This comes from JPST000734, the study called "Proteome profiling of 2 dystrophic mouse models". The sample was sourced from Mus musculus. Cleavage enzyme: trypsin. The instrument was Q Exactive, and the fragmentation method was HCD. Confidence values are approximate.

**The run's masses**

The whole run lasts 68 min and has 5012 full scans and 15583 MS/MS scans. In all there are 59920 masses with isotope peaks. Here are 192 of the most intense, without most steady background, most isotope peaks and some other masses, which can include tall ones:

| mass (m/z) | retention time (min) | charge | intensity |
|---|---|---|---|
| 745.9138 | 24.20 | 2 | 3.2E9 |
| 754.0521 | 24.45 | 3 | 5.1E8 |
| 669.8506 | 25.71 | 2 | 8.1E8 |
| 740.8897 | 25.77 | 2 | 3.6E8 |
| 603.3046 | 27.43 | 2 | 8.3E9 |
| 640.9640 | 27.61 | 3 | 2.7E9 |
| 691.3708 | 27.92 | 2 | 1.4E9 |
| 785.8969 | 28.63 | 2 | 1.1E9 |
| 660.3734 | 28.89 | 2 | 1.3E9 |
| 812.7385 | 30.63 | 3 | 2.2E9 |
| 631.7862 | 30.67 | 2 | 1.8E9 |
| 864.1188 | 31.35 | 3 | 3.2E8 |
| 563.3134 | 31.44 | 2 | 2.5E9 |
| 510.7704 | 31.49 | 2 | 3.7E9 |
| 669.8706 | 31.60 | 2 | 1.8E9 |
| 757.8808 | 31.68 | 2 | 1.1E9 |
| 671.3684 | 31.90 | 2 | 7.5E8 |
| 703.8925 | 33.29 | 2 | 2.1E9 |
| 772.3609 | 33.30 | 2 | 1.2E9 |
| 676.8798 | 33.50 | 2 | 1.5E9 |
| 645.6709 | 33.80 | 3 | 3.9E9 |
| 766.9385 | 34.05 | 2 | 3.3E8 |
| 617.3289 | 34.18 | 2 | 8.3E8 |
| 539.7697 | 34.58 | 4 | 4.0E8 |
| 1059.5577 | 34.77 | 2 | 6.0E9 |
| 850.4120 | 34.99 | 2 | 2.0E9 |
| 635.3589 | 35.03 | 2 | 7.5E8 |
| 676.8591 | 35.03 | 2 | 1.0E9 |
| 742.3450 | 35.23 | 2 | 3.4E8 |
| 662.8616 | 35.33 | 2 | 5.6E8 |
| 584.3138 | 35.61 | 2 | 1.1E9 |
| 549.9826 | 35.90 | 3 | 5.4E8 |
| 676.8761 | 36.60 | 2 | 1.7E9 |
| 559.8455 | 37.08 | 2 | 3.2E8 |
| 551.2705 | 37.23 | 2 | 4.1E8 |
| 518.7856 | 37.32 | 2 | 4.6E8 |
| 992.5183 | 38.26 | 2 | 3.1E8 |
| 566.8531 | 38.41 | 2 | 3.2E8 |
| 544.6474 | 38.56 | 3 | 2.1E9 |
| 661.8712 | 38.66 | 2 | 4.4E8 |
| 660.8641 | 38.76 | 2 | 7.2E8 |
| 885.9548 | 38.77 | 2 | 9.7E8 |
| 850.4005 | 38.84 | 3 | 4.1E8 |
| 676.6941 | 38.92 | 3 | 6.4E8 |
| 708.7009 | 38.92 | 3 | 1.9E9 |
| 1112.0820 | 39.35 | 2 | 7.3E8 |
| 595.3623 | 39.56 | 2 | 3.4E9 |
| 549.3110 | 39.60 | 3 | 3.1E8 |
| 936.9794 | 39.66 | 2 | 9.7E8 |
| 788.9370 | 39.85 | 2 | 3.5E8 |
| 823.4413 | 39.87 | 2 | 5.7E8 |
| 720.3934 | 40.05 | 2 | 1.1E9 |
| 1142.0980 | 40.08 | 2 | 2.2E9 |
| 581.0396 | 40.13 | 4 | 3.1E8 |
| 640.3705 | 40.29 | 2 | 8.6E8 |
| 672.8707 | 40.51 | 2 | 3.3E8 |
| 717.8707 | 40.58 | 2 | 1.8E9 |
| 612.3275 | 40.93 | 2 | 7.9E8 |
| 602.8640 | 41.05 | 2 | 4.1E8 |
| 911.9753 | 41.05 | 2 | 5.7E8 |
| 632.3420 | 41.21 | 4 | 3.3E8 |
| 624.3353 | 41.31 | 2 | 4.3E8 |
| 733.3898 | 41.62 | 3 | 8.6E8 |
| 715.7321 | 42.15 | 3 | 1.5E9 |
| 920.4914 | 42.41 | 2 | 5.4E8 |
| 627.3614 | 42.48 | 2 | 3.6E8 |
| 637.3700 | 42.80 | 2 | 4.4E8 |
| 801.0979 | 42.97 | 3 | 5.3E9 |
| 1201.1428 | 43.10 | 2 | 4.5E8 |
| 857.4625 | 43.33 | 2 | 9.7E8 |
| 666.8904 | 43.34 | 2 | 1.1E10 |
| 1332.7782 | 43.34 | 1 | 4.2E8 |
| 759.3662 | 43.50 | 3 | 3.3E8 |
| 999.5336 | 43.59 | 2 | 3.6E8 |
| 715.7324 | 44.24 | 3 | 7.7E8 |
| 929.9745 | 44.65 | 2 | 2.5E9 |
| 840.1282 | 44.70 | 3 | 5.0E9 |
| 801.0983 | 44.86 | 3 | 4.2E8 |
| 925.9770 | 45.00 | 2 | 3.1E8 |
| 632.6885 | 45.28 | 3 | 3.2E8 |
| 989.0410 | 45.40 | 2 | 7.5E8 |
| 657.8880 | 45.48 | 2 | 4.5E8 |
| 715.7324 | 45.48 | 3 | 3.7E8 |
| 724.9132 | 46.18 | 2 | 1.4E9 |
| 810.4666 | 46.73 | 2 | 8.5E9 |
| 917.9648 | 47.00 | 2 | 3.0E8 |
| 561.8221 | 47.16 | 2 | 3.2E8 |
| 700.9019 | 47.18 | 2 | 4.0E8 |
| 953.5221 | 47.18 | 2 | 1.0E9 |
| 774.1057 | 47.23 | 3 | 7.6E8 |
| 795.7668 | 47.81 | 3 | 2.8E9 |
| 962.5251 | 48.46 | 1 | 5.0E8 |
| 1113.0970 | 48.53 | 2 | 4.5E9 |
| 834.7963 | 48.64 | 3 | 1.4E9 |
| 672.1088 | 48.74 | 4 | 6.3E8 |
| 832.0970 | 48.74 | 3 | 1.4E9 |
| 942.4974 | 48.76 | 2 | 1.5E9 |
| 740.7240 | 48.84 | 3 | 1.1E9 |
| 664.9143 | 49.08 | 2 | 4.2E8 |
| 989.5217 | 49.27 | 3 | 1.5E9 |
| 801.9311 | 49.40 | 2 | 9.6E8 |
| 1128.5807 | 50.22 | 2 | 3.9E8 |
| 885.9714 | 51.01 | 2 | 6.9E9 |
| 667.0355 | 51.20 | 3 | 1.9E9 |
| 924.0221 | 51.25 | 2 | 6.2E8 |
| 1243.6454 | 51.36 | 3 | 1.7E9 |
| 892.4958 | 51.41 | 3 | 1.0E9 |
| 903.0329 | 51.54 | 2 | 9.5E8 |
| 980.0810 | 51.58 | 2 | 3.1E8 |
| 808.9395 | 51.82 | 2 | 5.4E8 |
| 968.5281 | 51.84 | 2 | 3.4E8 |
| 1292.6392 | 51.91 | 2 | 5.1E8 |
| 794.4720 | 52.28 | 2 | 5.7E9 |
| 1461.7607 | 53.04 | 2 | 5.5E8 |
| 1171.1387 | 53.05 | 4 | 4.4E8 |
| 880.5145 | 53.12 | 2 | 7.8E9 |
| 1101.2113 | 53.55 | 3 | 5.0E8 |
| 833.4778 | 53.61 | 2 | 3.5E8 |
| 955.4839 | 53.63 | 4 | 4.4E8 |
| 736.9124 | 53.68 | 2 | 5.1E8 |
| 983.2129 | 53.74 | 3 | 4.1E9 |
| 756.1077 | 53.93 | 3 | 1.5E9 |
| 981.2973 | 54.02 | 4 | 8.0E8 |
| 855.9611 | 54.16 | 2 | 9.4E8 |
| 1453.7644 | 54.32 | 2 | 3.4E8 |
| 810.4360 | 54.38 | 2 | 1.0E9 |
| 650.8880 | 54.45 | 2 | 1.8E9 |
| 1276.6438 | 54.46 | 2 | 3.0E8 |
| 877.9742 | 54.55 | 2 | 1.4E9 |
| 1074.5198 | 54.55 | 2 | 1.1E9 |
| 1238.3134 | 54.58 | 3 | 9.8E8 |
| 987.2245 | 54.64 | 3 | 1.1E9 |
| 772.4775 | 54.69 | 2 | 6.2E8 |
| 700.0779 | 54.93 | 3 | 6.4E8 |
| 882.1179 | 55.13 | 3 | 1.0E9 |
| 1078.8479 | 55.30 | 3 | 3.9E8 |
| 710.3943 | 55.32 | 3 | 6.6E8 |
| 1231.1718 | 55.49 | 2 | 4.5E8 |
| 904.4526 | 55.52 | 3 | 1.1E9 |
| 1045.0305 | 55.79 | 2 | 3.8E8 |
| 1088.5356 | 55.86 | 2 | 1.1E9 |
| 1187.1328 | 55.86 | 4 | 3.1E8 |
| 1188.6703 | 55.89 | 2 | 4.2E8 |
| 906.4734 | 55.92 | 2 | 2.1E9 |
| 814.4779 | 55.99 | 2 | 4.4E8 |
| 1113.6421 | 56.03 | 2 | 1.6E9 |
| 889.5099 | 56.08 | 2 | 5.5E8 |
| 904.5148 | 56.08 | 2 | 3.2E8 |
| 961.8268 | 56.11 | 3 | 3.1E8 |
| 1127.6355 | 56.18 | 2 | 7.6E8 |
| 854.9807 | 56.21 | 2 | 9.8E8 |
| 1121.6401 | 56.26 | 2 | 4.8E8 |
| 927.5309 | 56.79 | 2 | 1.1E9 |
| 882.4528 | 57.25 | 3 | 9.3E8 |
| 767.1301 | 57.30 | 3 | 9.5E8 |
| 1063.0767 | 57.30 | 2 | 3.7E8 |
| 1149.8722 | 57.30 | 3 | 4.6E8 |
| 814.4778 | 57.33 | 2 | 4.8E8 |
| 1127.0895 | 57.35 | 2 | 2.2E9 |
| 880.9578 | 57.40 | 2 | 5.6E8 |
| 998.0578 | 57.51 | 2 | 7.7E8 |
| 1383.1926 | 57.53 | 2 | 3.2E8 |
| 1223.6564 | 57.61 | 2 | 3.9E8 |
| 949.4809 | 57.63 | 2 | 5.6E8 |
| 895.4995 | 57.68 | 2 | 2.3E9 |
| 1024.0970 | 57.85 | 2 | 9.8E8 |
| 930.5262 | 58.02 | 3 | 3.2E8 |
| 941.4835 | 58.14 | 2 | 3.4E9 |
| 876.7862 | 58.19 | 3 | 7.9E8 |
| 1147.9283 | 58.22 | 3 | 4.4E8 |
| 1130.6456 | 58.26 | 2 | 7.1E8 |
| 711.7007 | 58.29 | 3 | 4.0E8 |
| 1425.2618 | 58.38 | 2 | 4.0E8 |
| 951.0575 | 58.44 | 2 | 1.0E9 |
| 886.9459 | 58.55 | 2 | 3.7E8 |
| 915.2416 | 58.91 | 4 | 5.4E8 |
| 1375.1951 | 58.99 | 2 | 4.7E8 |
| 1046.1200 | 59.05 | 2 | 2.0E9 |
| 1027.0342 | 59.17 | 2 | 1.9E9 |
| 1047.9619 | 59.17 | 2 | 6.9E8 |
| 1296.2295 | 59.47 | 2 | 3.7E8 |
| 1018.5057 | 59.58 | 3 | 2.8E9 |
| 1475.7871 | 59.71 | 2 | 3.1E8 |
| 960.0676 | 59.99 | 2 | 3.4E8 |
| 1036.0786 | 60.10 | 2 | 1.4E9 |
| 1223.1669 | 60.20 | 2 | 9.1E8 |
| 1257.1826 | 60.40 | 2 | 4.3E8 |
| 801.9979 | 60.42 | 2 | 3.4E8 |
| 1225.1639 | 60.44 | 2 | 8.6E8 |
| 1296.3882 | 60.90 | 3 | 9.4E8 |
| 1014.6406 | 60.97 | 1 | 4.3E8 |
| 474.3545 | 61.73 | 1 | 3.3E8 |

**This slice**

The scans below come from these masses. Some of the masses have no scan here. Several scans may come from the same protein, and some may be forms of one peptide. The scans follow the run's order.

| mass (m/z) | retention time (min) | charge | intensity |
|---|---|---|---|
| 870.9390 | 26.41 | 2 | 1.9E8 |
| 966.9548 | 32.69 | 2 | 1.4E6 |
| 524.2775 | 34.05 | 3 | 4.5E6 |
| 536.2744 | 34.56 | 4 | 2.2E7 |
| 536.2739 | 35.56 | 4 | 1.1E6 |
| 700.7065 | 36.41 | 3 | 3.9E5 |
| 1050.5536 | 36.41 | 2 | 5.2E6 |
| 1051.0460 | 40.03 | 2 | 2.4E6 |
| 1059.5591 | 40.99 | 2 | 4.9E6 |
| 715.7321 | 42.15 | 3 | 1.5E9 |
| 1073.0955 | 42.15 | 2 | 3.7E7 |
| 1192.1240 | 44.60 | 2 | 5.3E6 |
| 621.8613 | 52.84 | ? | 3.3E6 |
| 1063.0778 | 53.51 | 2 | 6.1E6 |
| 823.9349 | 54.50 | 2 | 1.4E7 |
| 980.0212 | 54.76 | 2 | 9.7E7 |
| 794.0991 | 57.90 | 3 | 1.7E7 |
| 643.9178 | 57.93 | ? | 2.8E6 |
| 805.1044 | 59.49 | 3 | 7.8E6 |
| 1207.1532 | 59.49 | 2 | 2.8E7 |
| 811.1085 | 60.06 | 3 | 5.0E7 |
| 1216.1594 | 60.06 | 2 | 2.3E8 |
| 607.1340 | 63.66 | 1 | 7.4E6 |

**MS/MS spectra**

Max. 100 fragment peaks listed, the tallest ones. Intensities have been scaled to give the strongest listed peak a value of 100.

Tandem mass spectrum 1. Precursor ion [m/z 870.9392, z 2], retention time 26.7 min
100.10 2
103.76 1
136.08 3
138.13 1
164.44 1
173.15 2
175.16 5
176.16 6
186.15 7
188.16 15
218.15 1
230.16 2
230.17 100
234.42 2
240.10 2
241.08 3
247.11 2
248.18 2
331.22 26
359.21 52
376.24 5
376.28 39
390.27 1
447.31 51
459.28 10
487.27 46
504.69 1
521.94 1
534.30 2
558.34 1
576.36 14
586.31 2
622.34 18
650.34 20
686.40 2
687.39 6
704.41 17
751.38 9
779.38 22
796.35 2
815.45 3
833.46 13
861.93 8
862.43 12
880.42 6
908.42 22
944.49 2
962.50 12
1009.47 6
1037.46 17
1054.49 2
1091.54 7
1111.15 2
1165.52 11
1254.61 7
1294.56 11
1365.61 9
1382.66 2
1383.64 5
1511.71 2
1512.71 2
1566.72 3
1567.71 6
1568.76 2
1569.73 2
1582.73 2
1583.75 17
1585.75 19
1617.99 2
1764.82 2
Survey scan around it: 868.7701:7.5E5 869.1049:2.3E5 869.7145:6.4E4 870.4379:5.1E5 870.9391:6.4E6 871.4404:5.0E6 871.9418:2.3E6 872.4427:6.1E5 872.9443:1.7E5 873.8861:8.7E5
Hits: {"(+229.16)-EQYEEEQEAK(+229.16)": 0.99}
Fragment annotation:
m/z 230.17: cleaved tag
m/z 359.21: b1
m/z 447.31: y2
m/z 487.27: b2
m/z 376.28: y1
m/z 331.22: a1
m/z 908.42: b5
m/z 779.38: b4
m/z 650.34: b3
m/z 622.34: a3
m/z 704.41: y4
m/z 1037.46: b6
m/z 576.36: y3
m/z 833.46: y5
m/z 862.43: prec-NH3^2
m/z 962.50: y6
m/z 1294.56: b8
m/z 1165.52: b7
m/z 459.28: a2
m/z 1365.61: b9
m/z 751.38: a4
m/z 861.93: prec-H2O^2
m/z 1254.61: y8
m/z 1091.54: y7
m/z 880.42: a5
m/z 1009.47: a6
m/z 687.39: y4-NH3
m/z 136.08: immonium Y
m/z 815.45: y5-H2O
m/z 1382.66: y9
m/z 944.49: y6-H2O
m/z 686.40: y4-H2O
m/z 558.34: y3-H2O

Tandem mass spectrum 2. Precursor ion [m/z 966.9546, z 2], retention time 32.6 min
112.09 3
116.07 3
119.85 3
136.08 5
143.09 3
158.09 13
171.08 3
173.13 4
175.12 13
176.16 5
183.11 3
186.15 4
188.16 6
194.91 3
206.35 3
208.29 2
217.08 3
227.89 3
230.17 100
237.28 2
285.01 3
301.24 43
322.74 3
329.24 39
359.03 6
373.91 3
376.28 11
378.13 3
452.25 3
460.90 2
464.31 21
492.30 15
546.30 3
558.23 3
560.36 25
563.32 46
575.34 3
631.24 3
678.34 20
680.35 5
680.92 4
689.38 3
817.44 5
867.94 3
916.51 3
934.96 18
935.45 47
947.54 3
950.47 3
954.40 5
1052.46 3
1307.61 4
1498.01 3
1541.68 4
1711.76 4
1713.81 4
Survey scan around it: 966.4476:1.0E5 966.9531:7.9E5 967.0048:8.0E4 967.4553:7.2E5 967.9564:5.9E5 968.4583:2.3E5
Hits: {"(+229.16)-VYM(+15.99)NQVC(+57.02)DDTVTSR": 0.90}
Fragment annotation:
m/z 230.17: cleaved tag
m/z 563.32: y5
m/z 301.24: a1
m/z 329.24: b1
m/z 464.31: a2
m/z 678.34: y6
m/z 934.96: prec-CH4SO^2
m/z 492.30: b2
m/z 175.12: y1
m/z 158.09: y1-NH3
m/z 817.44: b5-CH4SO
m/z 136.08: immonium Y
m/z 112.09: immonium R-NH3
m/z 1052.46: y9
m/z 575.34: b3-CH4SO
m/z 916.51: b6-CH4SO
m/z 689.38: b4-CH4SO

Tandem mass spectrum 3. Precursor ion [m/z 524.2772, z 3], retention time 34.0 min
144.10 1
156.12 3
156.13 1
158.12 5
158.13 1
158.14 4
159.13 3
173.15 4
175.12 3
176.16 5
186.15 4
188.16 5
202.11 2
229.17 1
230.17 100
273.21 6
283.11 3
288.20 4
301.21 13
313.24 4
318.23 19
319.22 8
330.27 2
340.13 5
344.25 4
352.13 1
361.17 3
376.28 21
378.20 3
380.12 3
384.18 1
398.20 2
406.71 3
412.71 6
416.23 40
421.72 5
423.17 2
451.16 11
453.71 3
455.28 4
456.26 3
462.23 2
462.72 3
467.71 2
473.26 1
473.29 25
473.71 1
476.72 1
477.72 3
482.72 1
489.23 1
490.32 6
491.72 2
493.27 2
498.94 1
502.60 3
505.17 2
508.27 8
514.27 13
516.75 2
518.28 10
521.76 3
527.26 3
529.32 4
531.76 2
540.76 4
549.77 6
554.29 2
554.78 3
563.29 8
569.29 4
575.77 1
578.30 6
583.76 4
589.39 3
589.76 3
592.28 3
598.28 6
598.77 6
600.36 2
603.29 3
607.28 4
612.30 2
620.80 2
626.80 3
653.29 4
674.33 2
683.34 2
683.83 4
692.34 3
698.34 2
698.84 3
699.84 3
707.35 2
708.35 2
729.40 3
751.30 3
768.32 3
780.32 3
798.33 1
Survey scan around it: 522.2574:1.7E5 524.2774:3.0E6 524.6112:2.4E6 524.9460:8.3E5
Hits: not identified

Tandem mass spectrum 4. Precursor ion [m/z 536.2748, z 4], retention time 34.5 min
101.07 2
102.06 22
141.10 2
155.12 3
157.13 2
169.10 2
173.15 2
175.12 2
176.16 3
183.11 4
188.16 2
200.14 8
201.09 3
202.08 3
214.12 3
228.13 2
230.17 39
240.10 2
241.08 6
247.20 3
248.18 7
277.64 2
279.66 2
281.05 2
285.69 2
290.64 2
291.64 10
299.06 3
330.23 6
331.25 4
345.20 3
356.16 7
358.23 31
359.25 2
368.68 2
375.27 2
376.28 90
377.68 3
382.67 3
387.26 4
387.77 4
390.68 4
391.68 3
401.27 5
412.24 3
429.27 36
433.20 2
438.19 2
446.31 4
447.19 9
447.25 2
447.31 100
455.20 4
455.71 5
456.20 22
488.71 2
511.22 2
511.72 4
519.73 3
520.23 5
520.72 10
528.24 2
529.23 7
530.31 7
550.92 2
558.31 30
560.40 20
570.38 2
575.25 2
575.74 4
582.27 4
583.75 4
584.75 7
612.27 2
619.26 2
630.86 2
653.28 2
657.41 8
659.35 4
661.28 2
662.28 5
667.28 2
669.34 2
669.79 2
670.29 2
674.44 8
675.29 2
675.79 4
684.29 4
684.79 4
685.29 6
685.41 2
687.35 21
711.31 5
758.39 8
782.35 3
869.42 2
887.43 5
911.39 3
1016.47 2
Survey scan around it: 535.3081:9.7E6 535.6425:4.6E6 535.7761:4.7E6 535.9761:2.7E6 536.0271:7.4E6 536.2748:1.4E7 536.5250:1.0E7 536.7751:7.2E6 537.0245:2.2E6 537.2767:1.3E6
Hits: {"(+229.16)-QAEEAEEQSNVNLAK(+229.16) + an aluminium ion in place of three protons (+23.958 Da) (site open)": 0.90}
Fragment annotation:
m/z 447.31: y2
m/z 376.28: y1
m/z 230.17: cleaved tag
m/z 429.27: b2
m/z 358.23: b1
m/z 558.31: b3
m/z 102.06: immonium E
m/z 560.40: y3
m/z 674.44: y4
m/z 657.41: y4-NH3
m/z 200.14: int(NL-CO)
m/z 530.31: a3
m/z 330.23: a1
m/z 711.31: b4
m/z 401.27: a2
m/z 214.12: int(NV)
m/z 782.35: b5
m/z 911.39: b6
m/z 202.08: int(SN)
m/z 412.24: b2-NH3
m/z 201.09: int(AE)
m/z 359.25: y1-NH3
m/z 228.13: int(NL)
m/z 101.07: immonium Q

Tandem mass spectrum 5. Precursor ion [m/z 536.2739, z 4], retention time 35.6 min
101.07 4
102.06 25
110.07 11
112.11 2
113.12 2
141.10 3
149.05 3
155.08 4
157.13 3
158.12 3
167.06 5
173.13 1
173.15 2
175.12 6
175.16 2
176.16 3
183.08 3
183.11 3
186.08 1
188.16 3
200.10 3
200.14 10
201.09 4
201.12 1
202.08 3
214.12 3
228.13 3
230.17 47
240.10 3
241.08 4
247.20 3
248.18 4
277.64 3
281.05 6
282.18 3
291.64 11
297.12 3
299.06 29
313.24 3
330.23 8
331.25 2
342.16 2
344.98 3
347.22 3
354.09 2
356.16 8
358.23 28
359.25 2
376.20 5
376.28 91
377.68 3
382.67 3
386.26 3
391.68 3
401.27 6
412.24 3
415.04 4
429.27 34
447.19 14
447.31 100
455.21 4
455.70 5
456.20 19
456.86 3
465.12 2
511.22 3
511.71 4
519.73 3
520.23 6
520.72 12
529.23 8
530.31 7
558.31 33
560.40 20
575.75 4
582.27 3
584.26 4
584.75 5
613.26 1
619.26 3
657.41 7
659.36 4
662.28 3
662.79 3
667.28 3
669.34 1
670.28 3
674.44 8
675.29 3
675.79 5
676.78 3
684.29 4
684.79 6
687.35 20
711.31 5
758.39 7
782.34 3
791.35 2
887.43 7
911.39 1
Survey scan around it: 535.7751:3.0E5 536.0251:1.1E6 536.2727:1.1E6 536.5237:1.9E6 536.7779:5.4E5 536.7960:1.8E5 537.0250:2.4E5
Same precursor as scan 4. A modification may sit on another residue here, which would move the fragments between the two sites. Shared peaks include scan 4's b2, b4, b5, b6, y1, y2, y3 and y4.
Hits: {"(+229.16)-QAEEAEEQSNVNLAK(+229.16) with an aluminium ion in place of three protons (+23.958 Da) (unlocalised)": 0.90}
Fragment annotation:
m/z 447.31: y2
m/z 376.28: y1
m/z 230.17: cleaved tag
m/z 429.27: b2
m/z 358.23: b1
m/z 102.06: immonium E
m/z 560.40: y3
m/z 330.23: a1
m/z 674.44: y4
m/z 657.41: y4-NH3
m/z 401.27: a2
m/z 711.31: b4
m/z 101.07: immonium Q
m/z 412.24: b2-NH3
m/z 782.34: b5
m/z 582.27: b3
m/z 359.25: y1-NH3
m/z 354.09: int(AE(+23.96)E)
m/z 911.39: b6

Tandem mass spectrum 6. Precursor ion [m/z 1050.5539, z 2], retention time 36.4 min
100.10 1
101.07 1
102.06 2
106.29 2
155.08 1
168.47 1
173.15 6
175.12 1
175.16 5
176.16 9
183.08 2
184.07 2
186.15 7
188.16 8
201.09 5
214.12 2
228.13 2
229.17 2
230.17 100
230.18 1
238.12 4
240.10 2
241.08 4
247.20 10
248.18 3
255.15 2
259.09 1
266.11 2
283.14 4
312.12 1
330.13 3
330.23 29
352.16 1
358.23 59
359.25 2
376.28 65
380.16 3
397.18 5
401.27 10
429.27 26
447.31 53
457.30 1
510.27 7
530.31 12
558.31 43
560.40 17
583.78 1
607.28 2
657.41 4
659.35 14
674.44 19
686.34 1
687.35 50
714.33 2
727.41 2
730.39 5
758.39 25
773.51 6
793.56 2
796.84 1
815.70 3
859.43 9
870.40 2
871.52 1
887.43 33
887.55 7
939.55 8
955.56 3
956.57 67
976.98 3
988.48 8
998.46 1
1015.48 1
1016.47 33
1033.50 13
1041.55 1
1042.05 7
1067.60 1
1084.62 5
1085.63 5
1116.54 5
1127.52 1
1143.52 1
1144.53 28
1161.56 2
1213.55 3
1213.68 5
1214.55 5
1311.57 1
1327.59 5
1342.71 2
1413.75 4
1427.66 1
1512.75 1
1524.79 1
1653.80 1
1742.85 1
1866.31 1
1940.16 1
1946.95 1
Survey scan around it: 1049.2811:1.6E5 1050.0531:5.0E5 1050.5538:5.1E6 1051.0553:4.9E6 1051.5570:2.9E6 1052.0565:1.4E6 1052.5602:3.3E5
Against scan 5, the neutral mass is about 41.97 Da lighter. Shared peaks include scan 5's b1, b2, y1, y2, y3 and y4.
Hits: {"(+229.16)-QAEEAEEQS(-18.01)NVNLAK(+229.16)": 0.90}
Fragment annotation:
m/z 230.17: cleaved tag
m/z 956.57: y7
m/z 376.28: y1
m/z 358.23: b1
m/z 447.31: y2
m/z 687.35: b4
m/z 558.31: b3
m/z 1016.47: b7
m/z 887.43: b6
m/z 330.23: a1
m/z 1144.53: b8
m/z 429.27: b2
m/z 758.39: b5
m/z 674.44: y4
m/z 560.40: y3
m/z 659.35: a4
m/z 530.31: a3
m/z 401.27: a2
m/z 859.43: a6
m/z 939.55: y7-NH3
m/z 988.48: a7
m/z 887.55: y6
m/z 1042.05: prec-NH3^2
m/z 773.51: y5
m/z 1116.54: a8
m/z 1085.63: y8 13C
m/z 1084.62: y8
m/z 201.09: int(AE)
m/z 730.39: a5
m/z 1327.59: b10
m/z 397.18: int(S(-18.01)NVN)
m/z 1213.68: y9
m/z 241.08: int(EE-H2O)
m/z 283.14: int(S(-18.01)NV)
m/z 657.41: y4-NH3
m/z 1413.75: y11
m/z 330.13: int(AEE)
m/z 1213.55: b9
m/z 184.07: int(S(-18.01)N)
m/z 359.25: y1-NH3
m/z 102.06: immonium E
m/z 1342.71: y10
m/z 870.40: b6-NH3
m/z 214.12: int(NV)
m/z 228.13: int(NL)
m/z 183.08: int(AE-H2O)
m/z 1067.60: y8-NH3
m/z 259.09: int(EE)
m/z 1524.79: y12-H2O
m/z 312.12: int(AEE-H2O)
m/z 1653.80: b13
m/z 101.07: immonium Q
m/z 1041.55: prec-H2O^2
m/z 998.46: b7-H2O

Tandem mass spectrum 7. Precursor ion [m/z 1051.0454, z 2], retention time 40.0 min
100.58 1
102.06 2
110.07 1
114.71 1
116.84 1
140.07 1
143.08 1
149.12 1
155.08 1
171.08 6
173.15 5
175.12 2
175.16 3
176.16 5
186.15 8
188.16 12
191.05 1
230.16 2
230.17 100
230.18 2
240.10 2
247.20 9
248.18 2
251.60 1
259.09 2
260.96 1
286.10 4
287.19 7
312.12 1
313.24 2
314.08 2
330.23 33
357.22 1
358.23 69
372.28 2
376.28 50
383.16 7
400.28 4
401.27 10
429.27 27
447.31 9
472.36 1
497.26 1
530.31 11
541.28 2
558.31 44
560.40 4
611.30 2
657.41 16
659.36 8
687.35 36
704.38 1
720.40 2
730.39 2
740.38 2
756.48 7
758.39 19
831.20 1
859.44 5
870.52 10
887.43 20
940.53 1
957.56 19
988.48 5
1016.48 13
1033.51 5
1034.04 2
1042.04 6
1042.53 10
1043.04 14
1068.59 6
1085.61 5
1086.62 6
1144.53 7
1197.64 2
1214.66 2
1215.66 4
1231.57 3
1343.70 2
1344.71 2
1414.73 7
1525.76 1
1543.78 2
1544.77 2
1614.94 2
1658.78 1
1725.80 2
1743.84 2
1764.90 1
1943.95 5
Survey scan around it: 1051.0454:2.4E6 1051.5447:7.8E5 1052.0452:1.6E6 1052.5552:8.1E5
Relative to scan 6, this peptide measures about 0.98 Da heavier. The peaks in common include that scan's b4, b5, b6, b7, b8, y1, y2 and y3. Moved by the same mass: that scan's y7 to 957.56, y8 to 1085.61, y9 to 1214.66, y10 to 1343.70, y11 to 1414.73.
Hits: {"(+229.16)-QAEEAEEQSNVN(-17.03)LAK(+229.16)": 0.75}
Fragment annotation:
m/z 230.17: cleaved tag
m/z 358.23: b1
m/z 376.28: y1
m/z 558.31: b3
m/z 687.35: b4
m/z 330.23: a1
m/z 429.27: b2
m/z 887.43: b6
m/z 957.56: y7
m/z 758.39: b5
m/z 657.41: y4
m/z 1043.04: prec-NH3^2 13C
m/z 1016.48: b7
m/z 530.31: a3
m/z 401.27: a2
m/z 1042.53: prec-NH3^2
m/z 870.52: y6
m/z 447.31: y2
m/z 659.36: a4
m/z 1414.73: y11
m/z 1144.53: b8
m/z 756.48: y5
m/z 1042.04: prec-H2O^2
m/z 1068.59: y8-NH3
m/z 1086.62: y8 13C
m/z 988.48: a7
m/z 859.44: a6
m/z 1085.61: y8
m/z 560.40: y3
m/z 1231.57: b9
m/z 1344.71: y10 13C
m/z 1343.70: y10
m/z 1214.66: y9
m/z 1544.77: y12 13C
m/z 730.39: a5
m/z 1543.78: y12
m/z 1197.64: y9-NH3
m/z 740.38: b5-H2O
m/z 541.28: b3-NH3
m/z 102.06: immonium E
m/z 1725.80: b14
m/z 259.09: int(EE)
m/z 940.53: y7-NH3

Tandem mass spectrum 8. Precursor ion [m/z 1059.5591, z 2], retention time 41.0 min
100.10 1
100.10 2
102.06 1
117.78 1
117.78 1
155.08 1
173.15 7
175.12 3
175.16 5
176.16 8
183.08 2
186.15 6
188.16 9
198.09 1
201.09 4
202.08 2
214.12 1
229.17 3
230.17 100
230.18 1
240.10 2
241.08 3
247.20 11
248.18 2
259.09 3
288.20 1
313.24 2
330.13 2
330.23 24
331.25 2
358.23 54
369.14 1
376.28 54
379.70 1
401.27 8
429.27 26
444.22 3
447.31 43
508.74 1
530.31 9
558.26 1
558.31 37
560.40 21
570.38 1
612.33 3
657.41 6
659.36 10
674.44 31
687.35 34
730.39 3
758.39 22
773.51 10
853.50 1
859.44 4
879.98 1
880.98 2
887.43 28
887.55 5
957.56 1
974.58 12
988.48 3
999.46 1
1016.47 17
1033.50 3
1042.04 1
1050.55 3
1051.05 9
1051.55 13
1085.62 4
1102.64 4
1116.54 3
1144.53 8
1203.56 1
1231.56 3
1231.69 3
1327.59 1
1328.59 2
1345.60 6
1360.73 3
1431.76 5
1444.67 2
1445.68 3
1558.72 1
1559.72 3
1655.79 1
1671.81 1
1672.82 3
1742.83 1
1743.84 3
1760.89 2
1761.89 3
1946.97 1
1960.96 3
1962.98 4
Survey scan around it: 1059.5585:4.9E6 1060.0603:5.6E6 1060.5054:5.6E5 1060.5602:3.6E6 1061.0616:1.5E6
Relative to scan 6, the neutral mass is about 18.01 Da heavier. Shared peaks include that scan's b7, b8, y1, y2, y3, y4, y5 and y6. Moved by the same mass: scan 6's b9 to 1231.56, b10 to 1345.60, b13 to 1671.81, y7 to 974.58, y8 to 1102.64.
Hits: {"(+229.16)-QAEEAEEQSNVNLAK(+229.16)": 0.99}
Fragment annotation:
m/z 230.17: cleaved tag
m/z 376.28: y1
m/z 358.23: b1
m/z 447.31: y2
m/z 558.31: b3
m/z 687.35: b4
m/z 674.44: y4
m/z 887.43: b6
m/z 429.27: b2
m/z 330.23: a1
m/z 758.39: b5
m/z 560.40: y3
m/z 1016.47: b7
m/z 1051.55: prec-NH3^2 13C
m/z 974.58: y7
m/z 659.36: a4
m/z 773.51: y5
m/z 530.31: a3
m/z 1051.05: prec-NH3^2
m/z 1144.53: b8
m/z 401.27: a2
m/z 657.41: y4-NH3
m/z 1345.60: b10
m/z 887.55: y6
m/z 1431.76: y11
m/z 859.44: a6
m/z 1085.62: y8-NH3
m/z 1102.64: y8
m/z 201.09: int(AE)
m/z 730.39: a5
m/z 1360.73: y10
m/z 1761.89: y14 13C
m/z 1050.55: prec-H2O^2
m/z 988.48: a7
m/z 259.09: int(EE)
m/z 241.08: int(EE-H2O)
m/z 1231.69: y9
m/z 1231.56: b9
m/z 1559.72: b12 13C
m/z 1672.82: y13-NH3
m/z 1116.54: a8
m/z 1328.59: b10-NH3
m/z 202.08: int(SN)
m/z 1760.89: y14
m/z 183.08: int(AE-H2O)
m/z 1444.67: b11
m/z 330.13: int(AEE)
m/z 1558.72: b12
m/z 1327.59: b10-H2O
m/z 102.06: immonium E
m/z 1671.81: b13
m/z 957.56: y7-NH3
m/z 214.12: int(NV)
m/z 1203.56: a9
m/z 1742.83: b14

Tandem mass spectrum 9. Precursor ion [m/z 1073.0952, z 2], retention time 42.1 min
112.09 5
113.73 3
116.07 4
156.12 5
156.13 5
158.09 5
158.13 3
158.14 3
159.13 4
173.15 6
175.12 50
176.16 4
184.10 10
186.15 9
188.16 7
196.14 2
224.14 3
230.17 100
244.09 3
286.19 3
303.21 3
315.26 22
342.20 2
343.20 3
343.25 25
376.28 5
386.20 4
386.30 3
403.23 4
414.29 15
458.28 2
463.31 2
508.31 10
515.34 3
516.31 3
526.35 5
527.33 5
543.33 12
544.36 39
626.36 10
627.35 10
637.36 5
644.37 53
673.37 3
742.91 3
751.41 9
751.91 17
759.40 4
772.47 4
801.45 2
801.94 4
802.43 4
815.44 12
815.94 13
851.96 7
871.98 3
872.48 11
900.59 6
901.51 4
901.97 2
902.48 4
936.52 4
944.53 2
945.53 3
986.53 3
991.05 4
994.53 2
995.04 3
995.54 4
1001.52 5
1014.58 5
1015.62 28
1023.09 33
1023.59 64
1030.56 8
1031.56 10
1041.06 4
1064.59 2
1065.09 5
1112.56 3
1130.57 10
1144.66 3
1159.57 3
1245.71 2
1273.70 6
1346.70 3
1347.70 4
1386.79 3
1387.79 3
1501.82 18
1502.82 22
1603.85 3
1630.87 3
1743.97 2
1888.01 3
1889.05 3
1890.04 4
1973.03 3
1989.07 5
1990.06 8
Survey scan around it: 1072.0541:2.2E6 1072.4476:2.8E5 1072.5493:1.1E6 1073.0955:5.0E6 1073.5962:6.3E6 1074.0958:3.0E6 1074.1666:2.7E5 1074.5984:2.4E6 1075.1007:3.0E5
Hits: {"(+229.16)-IAEK(+229.16)DEEIDQLK(+100.02)R": 0.90}
Fragment annotation:
m/z 230.17: cleaved tag
m/z 644.37: y4
m/z 175.12: y1
m/z 1015.62: b5
m/z 343.25: b1
m/z 1502.82: b9 13C
m/z 315.26: a1
m/z 1501.82: b9
m/z 414.29: b2
m/z 815.94: b10^2 13C
m/z 543.33: b3
m/z 815.44: b10^2
m/z 872.48: y6
m/z 627.35: y4-NH3
m/z 626.36: y4-H2O
m/z 1130.57: y8
m/z 751.41: b9^2
m/z 1273.70: b7
m/z 900.59: b4
m/z 637.36: b7^2
m/z 1001.52: y7
m/z 158.09: y1-NH3
m/z 112.09: immonium R-NH3
m/z 386.20: y2-NH3
m/z 759.40: y5
m/z 403.23: y2
m/z 515.34: a3
m/z 1387.79: b8 13C
m/z 1144.66: b6
m/z 1112.56: y8-H2O
m/z 386.30: a2
m/z 871.98: b11^2
m/z 516.31: y3
m/z 673.37: int(AEK(+229.16)D)
m/z 1386.79: b8
m/z 1245.71: a7
m/z 901.97: y12^2

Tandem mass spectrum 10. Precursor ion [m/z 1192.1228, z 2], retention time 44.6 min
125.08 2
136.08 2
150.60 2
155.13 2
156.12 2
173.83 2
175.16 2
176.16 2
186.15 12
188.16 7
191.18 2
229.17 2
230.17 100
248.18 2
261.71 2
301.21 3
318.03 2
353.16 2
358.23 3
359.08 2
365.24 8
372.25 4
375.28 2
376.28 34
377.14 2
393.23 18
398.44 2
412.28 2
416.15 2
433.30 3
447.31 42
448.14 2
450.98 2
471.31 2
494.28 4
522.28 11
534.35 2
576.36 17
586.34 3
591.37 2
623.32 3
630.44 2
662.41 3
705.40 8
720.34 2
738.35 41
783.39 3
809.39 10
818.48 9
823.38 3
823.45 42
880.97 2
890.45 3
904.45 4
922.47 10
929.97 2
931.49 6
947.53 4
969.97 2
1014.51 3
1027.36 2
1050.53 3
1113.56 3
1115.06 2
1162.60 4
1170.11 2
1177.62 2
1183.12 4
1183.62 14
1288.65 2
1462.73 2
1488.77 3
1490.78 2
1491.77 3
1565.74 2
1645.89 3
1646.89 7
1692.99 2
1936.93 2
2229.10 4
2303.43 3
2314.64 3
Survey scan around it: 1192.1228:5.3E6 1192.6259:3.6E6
Hits: {"(+229.16)-YETDAIQRTEELEEAK(+229.16)": 0.99}
Fragment annotation:
m/z 230.17: cleaved tag
m/z 823.45: y12^2
m/z 447.31: y2
m/z 738.35: b4
m/z 376.28: y1
m/z 393.23: b1
m/z 576.36: y3
m/z 1183.62: prec-NH3^2
m/z 522.28: b2
m/z 809.39: b5
m/z 922.47: b6
m/z 818.48: y5
m/z 365.24: a1
m/z 705.40: y4
m/z 931.49: y14^2
m/z 947.53: y6
m/z 904.45: b13^2
m/z 1183.12: prec-H2O^2
m/z 494.28: a2
m/z 783.39: b11^2
m/z 623.32: b3
m/z 1050.53: b7
m/z 1645.89: y12
m/z 1936.93: b14
m/z 1177.62: y8
m/z 720.34: b4-H2O
m/z 880.97: y13^2
m/z 136.08: immonium Y

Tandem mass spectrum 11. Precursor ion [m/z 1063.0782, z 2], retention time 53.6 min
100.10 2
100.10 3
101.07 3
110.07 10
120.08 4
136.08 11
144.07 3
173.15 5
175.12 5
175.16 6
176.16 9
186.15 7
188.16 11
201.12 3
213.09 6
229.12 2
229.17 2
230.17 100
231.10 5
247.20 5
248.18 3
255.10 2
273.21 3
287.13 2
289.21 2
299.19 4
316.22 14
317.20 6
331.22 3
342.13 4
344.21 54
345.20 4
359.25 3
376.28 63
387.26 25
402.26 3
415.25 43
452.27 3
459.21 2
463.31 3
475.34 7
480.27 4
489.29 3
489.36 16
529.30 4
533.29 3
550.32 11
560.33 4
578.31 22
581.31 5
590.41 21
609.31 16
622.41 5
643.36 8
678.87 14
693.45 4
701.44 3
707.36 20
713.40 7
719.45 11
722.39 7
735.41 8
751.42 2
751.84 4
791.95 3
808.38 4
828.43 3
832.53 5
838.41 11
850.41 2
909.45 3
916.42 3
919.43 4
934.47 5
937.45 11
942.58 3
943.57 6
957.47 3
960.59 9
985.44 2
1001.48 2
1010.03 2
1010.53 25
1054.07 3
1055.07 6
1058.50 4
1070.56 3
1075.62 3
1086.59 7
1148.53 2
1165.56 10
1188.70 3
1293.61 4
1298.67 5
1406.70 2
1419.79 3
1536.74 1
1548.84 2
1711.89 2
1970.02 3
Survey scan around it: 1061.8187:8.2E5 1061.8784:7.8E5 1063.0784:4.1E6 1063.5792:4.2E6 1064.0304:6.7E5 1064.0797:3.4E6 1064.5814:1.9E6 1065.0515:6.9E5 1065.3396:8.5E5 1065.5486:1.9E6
Hits: {"(+229.16)-NAYEE(+14.02)SLDQLETLK(+229.16)": 0.90}
Fragment annotation:
m/z 230.17: cleaved tag
m/z 376.28: y1
m/z 344.21: b1
m/z 415.25: b2
m/z 387.26: a2
m/z 578.31: b3
m/z 590.41: y3
m/z 707.36: b4
m/z 489.36: y2
m/z 316.22: a1
m/z 136.08: immonium Y
m/z 550.32: a3
m/z 937.45: b6
m/z 719.45: y4
m/z 1165.56: b8
m/z 960.59: y6
m/z 943.57: y6-NH3
m/z 213.09: int(E(+14.02)S-H2O)
m/z 832.53: y5
m/z 231.10: int(E(+14.02)S)
m/z 1293.61: b9
m/z 919.43: b6-H2O
m/z 701.44: y4-H2O
m/z 1188.70: y8
m/z 1075.62: y7
m/z 942.58: y6-H2O
m/z 101.07: immonium Q
m/z 359.25: y1-NH3
m/z 909.45: a6
m/z 201.12: int(SL)
m/z 1054.07: prec-H2O^2
m/z 229.12: int(LD)
m/z 459.21: int(E(+14.02)SLD)
m/z 850.41: b5
m/z 1406.70: b10
m/z 1148.53: b8-NH3

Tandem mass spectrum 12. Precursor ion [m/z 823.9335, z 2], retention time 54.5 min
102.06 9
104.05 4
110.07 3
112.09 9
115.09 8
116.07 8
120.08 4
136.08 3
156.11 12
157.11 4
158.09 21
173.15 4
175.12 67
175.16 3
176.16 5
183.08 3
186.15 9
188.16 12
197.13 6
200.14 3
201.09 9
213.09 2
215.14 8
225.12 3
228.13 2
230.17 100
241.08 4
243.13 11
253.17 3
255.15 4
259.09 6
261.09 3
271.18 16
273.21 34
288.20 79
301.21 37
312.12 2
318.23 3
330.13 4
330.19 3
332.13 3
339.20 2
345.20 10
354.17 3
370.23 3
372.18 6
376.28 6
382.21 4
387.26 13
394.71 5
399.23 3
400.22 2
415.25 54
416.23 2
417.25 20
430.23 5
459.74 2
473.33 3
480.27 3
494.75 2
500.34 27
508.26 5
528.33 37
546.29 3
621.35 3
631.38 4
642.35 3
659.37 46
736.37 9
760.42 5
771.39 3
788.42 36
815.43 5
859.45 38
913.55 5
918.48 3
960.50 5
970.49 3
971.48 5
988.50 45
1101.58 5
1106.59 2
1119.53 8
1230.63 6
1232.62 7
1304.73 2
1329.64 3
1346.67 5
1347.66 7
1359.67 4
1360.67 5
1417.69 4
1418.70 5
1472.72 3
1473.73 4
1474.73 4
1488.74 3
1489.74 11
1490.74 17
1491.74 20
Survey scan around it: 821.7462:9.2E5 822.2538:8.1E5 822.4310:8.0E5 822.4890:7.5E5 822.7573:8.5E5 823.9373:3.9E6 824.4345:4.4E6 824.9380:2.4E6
Hits: {"(+229.16)-ANLMQ(+0.98)AEIEELR": 0.85}
Fragment annotation:
m/z 230.17: cleaved tag
m/z 288.20: y2
m/z 175.12: y1
m/z 415.25: b2
m/z 659.37: b4
m/z 988.50: b7
m/z 859.45: b6
m/z 301.21: b1
m/z 528.33: b3
m/z 788.42: b5
m/z 273.21: a1
m/z 500.34: a3
m/z 158.09: y1-NH3
m/z 417.25: y3
m/z 271.18: y2-NH3
m/z 387.26: a2
m/z 243.13: int(EI)
m/z 201.09: int(Q(+0.98)A)
m/z 102.06: immonium E
m/z 112.09: immonium R-NH3
m/z 1119.53: y9
m/z 215.14: int(EI-CO)
m/z 1232.62: y10
m/z 1347.66: y11 13C
m/z 1230.63: b9
m/z 259.09: int(EE)
m/z 372.18: int(EIE)
m/z 1346.67: y11
m/z 1101.58: b8
m/z 394.71: y6^2
m/z 430.23: y7^2
m/z 815.43: prec-NH3^2
m/z 760.42: a5
m/z 960.50: a7
m/z 1360.67: b10 13C
m/z 971.48: b7-NH3
m/z 157.11: y1-H2O
m/z 241.08: int(EE-H2O)
m/z 631.38: a4
m/z 330.13: int(Q(+0.98)AE)
m/z 104.05: immonium M
m/z 1359.67: b10
m/z 642.35: b4-NH3
m/z 261.09: int(MQ(+0.98))
m/z 546.29: y4
m/z 354.17: int(EIE-H2O)
m/z 399.23: y3-H2O
m/z 332.13: int(MQ(+0.98)A)
m/z 225.12: int(EI-H2O)
m/z 200.14: int(NL-CO)
m/z 970.49: b7-H2O
m/z 771.39: b5-NH3
m/z 1329.64: y11-NH3
m/z 494.75: y8^2
m/z 312.12: int(Q(+0.98)AE-H2O)
m/z 400.22: y3-NH3
m/z 228.13: int(NL)

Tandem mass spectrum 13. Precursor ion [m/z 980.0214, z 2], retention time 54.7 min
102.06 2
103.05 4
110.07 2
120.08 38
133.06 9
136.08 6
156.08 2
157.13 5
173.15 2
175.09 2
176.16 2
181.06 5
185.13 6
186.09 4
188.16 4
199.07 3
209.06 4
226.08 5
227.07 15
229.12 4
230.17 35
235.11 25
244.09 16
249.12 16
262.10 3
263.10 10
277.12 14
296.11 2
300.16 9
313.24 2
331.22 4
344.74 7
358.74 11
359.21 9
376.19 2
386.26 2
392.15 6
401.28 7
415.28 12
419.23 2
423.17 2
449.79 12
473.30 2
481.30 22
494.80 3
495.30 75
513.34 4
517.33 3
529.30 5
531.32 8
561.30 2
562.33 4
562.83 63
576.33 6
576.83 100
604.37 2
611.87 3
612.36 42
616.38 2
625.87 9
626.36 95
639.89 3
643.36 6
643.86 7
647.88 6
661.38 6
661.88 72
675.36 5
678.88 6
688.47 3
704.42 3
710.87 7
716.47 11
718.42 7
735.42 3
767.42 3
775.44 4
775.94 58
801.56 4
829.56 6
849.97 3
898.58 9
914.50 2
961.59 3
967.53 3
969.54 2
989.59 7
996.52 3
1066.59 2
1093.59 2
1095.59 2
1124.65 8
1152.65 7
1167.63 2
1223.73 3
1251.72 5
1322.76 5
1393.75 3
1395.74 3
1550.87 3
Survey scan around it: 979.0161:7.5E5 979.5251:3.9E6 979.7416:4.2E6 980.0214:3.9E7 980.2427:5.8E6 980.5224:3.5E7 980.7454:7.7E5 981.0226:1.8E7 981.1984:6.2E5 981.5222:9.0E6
Hits: {"(+229.16)-EK(+229.16)LC(+57.02)YVALDFEN": 0.99}
Fragment annotation:
m/z 626.36: b6^2
m/z 661.88: b7^2
m/z 775.94: b9^2
m/z 120.08: immonium F
m/z 230.17: cleaved tag
m/z 244.09: y2-H2O
m/z 716.47: b2
m/z 133.06: y1
m/z 300.16: int(ALD)
m/z 359.21: b1
m/z 1124.65: a5
m/z 718.42: b8^2
m/z 1152.65: b5
m/z 989.59: b4
m/z 136.08: immonium Y
m/z 829.56: b3
m/z 392.15: y3-NH3
m/z 1251.72: b6
m/z 1322.76: b7
m/z 331.22: a1
m/z 801.56: a3
m/z 1223.73: a6
m/z 961.59: a4
m/z 767.42: b9-NH3^2
m/z 1550.87: b9
m/z 688.47: a2
m/z 262.10: y2
m/z 102.06: immonium E
m/z 376.19: int(LDF)
m/z 423.17: int(C(+57.02)YV)

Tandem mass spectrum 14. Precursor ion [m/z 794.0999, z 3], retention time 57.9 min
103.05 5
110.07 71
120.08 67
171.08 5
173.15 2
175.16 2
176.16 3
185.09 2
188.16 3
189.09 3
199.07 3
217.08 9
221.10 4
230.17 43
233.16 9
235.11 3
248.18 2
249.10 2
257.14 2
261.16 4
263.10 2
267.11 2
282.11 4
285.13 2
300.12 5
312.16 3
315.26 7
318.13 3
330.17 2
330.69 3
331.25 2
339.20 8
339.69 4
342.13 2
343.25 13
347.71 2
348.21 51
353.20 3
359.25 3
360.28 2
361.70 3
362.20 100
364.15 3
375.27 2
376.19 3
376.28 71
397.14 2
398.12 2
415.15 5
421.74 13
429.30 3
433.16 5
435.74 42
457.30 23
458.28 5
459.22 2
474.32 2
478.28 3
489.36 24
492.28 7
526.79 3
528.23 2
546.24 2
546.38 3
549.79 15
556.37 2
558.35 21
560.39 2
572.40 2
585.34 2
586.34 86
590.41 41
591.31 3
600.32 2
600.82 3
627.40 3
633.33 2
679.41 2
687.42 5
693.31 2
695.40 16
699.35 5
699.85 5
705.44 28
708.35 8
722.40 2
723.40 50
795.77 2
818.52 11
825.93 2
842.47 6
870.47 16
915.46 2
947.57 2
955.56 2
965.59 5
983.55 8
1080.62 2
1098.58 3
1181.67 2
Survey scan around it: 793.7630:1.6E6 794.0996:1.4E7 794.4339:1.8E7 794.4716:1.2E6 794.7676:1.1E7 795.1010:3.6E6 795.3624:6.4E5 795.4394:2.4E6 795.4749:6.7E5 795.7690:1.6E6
Hits: {"(+229.16)-LNEHFLN(+0.98)TTDFLDTIK(+229.16)": 0.99}
Fragment annotation:
m/z 362.20: b4^2
m/z 586.34: b3
m/z 376.28: y1
m/z 110.07: immonium H
m/z 120.08: immonium F
m/z 723.40: b4
m/z 230.17: cleaved tag
m/z 435.74: b5^2
m/z 590.41: y3
m/z 705.44: y4
m/z 489.36: y2
m/z 457.30: b2
m/z 558.35: a3
m/z 870.47: b5
m/z 695.40: a4
m/z 549.79: b7^2
m/z 343.25: b1
m/z 818.52: y5
m/z 233.16: int(FL-CO)
m/z 217.08: int(N(+0.98)T)
m/z 708.35: b10^2
m/z 983.55: b6
m/z 492.28: b6^2
m/z 315.26: a1
m/z 842.47: a5
m/z 965.59: y6
m/z 300.12: int(N(+0.98)TT-H2O)
m/z 687.42: y4-H2O
m/z 433.16: int(N(+0.98)TTD)
m/z 699.85: b10-H2O^2 13C
m/z 699.35: b10-H2O^2
m/z 261.16: int(FL)
m/z 353.20: b4-H2O^2
m/z 235.11: int(DF-CO)
m/z 364.15: int(TDF)
m/z 189.09: int(N(+0.98)T-CO)
m/z 312.16: int(LN(+0.98)T-H2O)
m/z 359.25: y1-NH3
m/z 1098.58: b7
m/z 429.30: a2
m/z 376.19: int(FLN(+0.98))
m/z 199.07: int(N(+0.98)T-H2O)
m/z 600.82: b8^2 13C
m/z 591.31: b8-H2O^2
m/z 318.13: int(N(+0.98)TT)
m/z 330.17: int(LN(+0.98)T)
m/z 600.32: b8^2
m/z 1080.62: y7
m/z 249.10: int(EH-H2O)
m/z 1181.67: y8
m/z 263.10: int(DF)
m/z 285.13: int(HF)
m/z 947.57: y6-H2O
m/z 955.56: a6
m/z 572.40: y3-H2O
m/z 257.14: int(HF-CO)
m/z 267.11: int(EH)

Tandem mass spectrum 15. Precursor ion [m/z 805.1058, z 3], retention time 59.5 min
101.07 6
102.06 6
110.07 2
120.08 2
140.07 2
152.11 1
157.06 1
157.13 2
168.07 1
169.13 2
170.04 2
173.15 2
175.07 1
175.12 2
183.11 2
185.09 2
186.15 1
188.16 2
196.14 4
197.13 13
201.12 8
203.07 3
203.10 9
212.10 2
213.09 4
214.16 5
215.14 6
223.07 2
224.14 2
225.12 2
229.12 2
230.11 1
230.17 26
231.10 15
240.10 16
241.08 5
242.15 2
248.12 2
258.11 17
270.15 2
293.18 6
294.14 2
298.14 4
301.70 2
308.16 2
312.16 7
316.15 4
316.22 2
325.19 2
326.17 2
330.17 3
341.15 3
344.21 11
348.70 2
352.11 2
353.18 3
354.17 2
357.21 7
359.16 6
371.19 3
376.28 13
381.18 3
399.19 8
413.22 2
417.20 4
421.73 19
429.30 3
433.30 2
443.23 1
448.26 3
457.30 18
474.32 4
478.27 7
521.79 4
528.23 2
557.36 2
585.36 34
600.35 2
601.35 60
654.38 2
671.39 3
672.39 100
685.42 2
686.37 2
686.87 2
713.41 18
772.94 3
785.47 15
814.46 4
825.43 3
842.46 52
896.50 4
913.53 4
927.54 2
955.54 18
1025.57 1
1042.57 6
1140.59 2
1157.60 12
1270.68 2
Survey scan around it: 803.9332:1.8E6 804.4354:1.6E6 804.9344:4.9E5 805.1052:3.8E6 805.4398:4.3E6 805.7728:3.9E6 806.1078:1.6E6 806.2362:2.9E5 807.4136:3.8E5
Hits: {"(+229.16)-NLQQEISDLTEQIAE(-18.01)GGK(+229.16)": 0.85}
Fragment annotation:
m/z 672.39: y5
m/z 601.35: y4
m/z 842.46: b5
m/z 585.36: b3
m/z 230.17: cleaved tag
m/z 955.54: b6
m/z 713.41: b4
m/z 457.30: b2
m/z 258.11: int(QE)
m/z 240.10: int(AE(-18.01)G)
m/z 231.10: int(TE)
m/z 785.47: y6
m/z 376.28: y1
m/z 197.13: int(LT-H2O)
m/z 1157.60: b8
m/z 344.21: b1
m/z 203.10: int(TE-CO)
m/z 201.12: int(IS)
m/z 312.16: int(EIS-H2O)
m/z 102.06: immonium E
m/z 215.14: int(LT)
m/z 101.07: immonium Q
m/z 359.16: int(TEQ)
m/z 1042.57: b7
m/z 214.16: int(LQ-CO)
m/z 896.50: y7-NH3
m/z 298.14: int(ISD-H2O)
m/z 316.15: int(ISD)
m/z 213.09: int(TE-H2O)
m/z 913.53: y7
m/z 417.20: int(SDLT)
m/z 521.79: y8^2
m/z 814.46: a5
m/z 429.30: a2
m/z 353.18: int(IAE(-18.01)G)
m/z 341.15: int(TEQ-H2O)
m/z 330.17: int(EIS)
m/z 371.19: int(QEI)
m/z 203.07: int(SD)
m/z 448.26: y7-H2O^2
m/z 825.43: b5-NH3
m/z 242.15: int(LQ)
m/z 433.30: y2
m/z 686.87: y11^2 13C
m/z 229.12: int(DL)
m/z 686.37: y11^2
m/z 927.54: a6
m/z 685.42: a4
m/z 316.22: a1
m/z 557.36: a3
m/z 183.11: int(IS-H2O)
m/z 1270.68: b9
m/z 654.38: y5-H2O
m/z 230.11: int(QE-CO)
m/z 175.07: int(SD-CO)

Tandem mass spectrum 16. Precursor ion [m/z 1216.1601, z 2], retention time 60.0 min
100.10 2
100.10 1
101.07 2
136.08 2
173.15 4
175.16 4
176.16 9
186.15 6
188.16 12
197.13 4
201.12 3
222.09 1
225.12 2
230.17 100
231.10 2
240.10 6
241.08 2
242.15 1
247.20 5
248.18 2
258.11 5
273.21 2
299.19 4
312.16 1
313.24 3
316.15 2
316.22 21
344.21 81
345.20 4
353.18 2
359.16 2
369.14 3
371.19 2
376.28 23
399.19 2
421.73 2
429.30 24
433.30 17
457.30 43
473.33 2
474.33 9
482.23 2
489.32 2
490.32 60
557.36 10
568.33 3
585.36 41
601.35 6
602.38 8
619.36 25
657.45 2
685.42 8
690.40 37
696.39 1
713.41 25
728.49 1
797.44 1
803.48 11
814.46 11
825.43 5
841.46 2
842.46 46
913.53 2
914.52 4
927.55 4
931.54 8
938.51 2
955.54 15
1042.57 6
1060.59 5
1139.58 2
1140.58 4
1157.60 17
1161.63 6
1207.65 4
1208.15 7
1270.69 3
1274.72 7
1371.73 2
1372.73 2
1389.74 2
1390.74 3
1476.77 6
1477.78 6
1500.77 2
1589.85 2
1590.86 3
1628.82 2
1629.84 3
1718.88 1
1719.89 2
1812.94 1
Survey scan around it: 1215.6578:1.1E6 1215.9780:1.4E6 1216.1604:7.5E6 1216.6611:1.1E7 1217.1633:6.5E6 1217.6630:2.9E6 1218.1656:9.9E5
Compared with scan 15, the neutral mass is about 18.01 Da heavier. Shared peaks include that scan's b4, b5, b6, b7, b8, b9, y1 and y2. Shifted by that mass: that scan's y4 to 619.36, y5 to 690.40, y6 to 803.48, y7 to 931.54.
Hits: {"(+229.16)-NLQQEISDLTEQIAEGGK(+229.16)": 0.99}
Fragment annotation:
m/z 230.17: cleaved tag
m/z 344.21: b1
m/z 490.32: y3
m/z 842.46: b5
m/z 457.30: b2
m/z 585.36: b3
m/z 690.40: y5
m/z 619.36: y4
m/z 713.41: b4
m/z 429.30: a2
m/z 376.28: y1
m/z 316.22: a1
m/z 1157.60: b8
m/z 433.30: y2
m/z 955.54: b6
m/z 814.46: a5
m/z 803.48: y6
m/z 557.36: a3
m/z 931.54: y7
m/z 685.42: a4
m/z 1274.72: y10
m/z 1208.15: prec-NH3^2 13C
m/z 601.35: y4-H2O
m/z 1042.57: b7
m/z 1477.78: y12 13C
m/z 1161.63: y9
m/z 1476.77: y12
m/z 240.10: int(QE-H2O)
m/z 1060.59: y8
m/z 825.43: b5-NH3
m/z 258.11: int(QE)
m/z 927.55: a6
m/z 1207.65: prec-NH3^2
m/z 914.52: y7-NH3
m/z 1140.58: b8-NH3
m/z 1270.69: b9
m/z 201.12: int(IS)
m/z 1590.86: y13 13C
m/z 568.33: b3-NH3
m/z 1629.84: b12 13C
m/z 1390.74: y11 13C
m/z 1589.85: y13
m/z 1389.74: y11
m/z 913.53: y7-H2O
m/z 101.07: immonium Q
m/z 1139.58: b8-H2O
m/z 359.16: int(TEQ)
m/z 1500.77: b11
m/z 371.19: int(QEI)
m/z 353.18: int(QEI-H2O)
m/z 1628.82: b12
m/z 1372.73: b10 13C
m/z 316.15: int(ISD)
m/z 1371.73: b10
m/z 938.51: b6-NH3
m/z 231.10: int(TE)
m/z 242.15: int(LQ)
m/z 696.39: b4-NH3
m/z 1812.94: b14

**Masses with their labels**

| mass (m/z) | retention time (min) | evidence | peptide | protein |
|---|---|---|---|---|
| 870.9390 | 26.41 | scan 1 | (+229.16)-EQYEEEQEAK(+229.16) | Myh4 (or a close relative) |
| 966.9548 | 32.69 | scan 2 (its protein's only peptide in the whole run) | (+229.16)-VYM(+15.99)NQVC(+57.02)DDTVTSR | Armcx3 (rests on one peptide) |
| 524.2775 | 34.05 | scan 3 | not assigned | - |
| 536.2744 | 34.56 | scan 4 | (+229.16)-QAEEAEEQSNVNLAK(+229.16) with an aluminium ion in place of three protons (+23.958 Da); the site is not settled | Myh4 (or a close relative) |
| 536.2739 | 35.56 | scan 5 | (+229.16)-QAEEAEEQSNVNLAK(+229.16) + an aluminium ion in place of three protons (+23.958 Da) (site open) | Myh4 (or a close relative) |
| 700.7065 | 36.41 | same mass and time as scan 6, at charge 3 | (+229.16)-QAEEAEEQS(-18.01)NVNLAK(+229.16) | Myh4 (or a close relative) |
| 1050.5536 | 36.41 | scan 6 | (+229.16)-QAEEAEEQS(-18.01)NVNLAK(+229.16) | Myh4 (or a close relative) |
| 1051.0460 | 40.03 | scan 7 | (+229.16)-QAEEAEEQSNVN(-17.03)LAK(+229.16) (uncertain) | Myh4 (or a close relative), if the peptide is right |
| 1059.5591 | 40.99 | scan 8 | (+229.16)-QAEEAEEQSNVNLAK(+229.16) | Myh4 (or a close relative) |
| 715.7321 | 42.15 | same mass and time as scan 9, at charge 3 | (+229.16)-IAEK(+229.16)DEEIDQLK(+100.02)R | Myh4 (or a close relative) |
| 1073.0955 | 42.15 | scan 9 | (+229.16)-IAEK(+229.16)DEEIDQLK(+100.02)R | Myh4 (or a close relative) |
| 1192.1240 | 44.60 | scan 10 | (+229.16)-YETDAIQRTEELEEAK(+229.16) | Myh4 (or a close relative) |
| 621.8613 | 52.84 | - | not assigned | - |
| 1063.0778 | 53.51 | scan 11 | (+229.16)-NAYEE(+14.02)SLDQLETLK(+229.16) | Myh4 (or a close relative) |
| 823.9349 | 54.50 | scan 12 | (+229.16)-ANLMQ(+0.98)AEIEELR | Myh4 |
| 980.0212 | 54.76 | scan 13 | (+229.16)-EK(+229.16)LC(+57.02)YVALDFEN | Acta1 (or a close relative) |
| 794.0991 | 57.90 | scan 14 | (+229.16)-LNEHFLN(+0.98)TTDFLDTIK(+229.16) | Idh2 |
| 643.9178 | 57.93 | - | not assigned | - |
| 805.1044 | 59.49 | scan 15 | (+229.16)-NLQQEISDLTEQIAE(-18.01)GGK(+229.16) | Myh4 (or a close relative) |
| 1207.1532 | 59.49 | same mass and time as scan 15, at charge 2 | (+229.16)-NLQQEISDLTEQIAE(-18.01)GGK(+229.16) | Myh4 (or a close relative) |
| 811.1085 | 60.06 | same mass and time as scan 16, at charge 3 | (+229.16)-NLQQEISDLTEQIAEGGK(+229.16) | Myh4 (or a close relative) |
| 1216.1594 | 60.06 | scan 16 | (+229.16)-NLQQEISDLTEQIAEGGK(+229.16) | Myh4 (or a close relative) |
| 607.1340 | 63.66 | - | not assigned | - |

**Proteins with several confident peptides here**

- Scans 1, 4, 5, 6, 8, 9, 10, 11, 12, 15 and 16: 7 peptides of Myosin-4 (Myh4, Q5SX39). These scans cover residues 1349-1358, 1379-1394, 1490-1503, 1508-1525, 1580-1592, 1682-1693 and 1885-1899 of its 1939 residues. 6 of the peptides could also come from a close relative. Scan 7 may belong here too.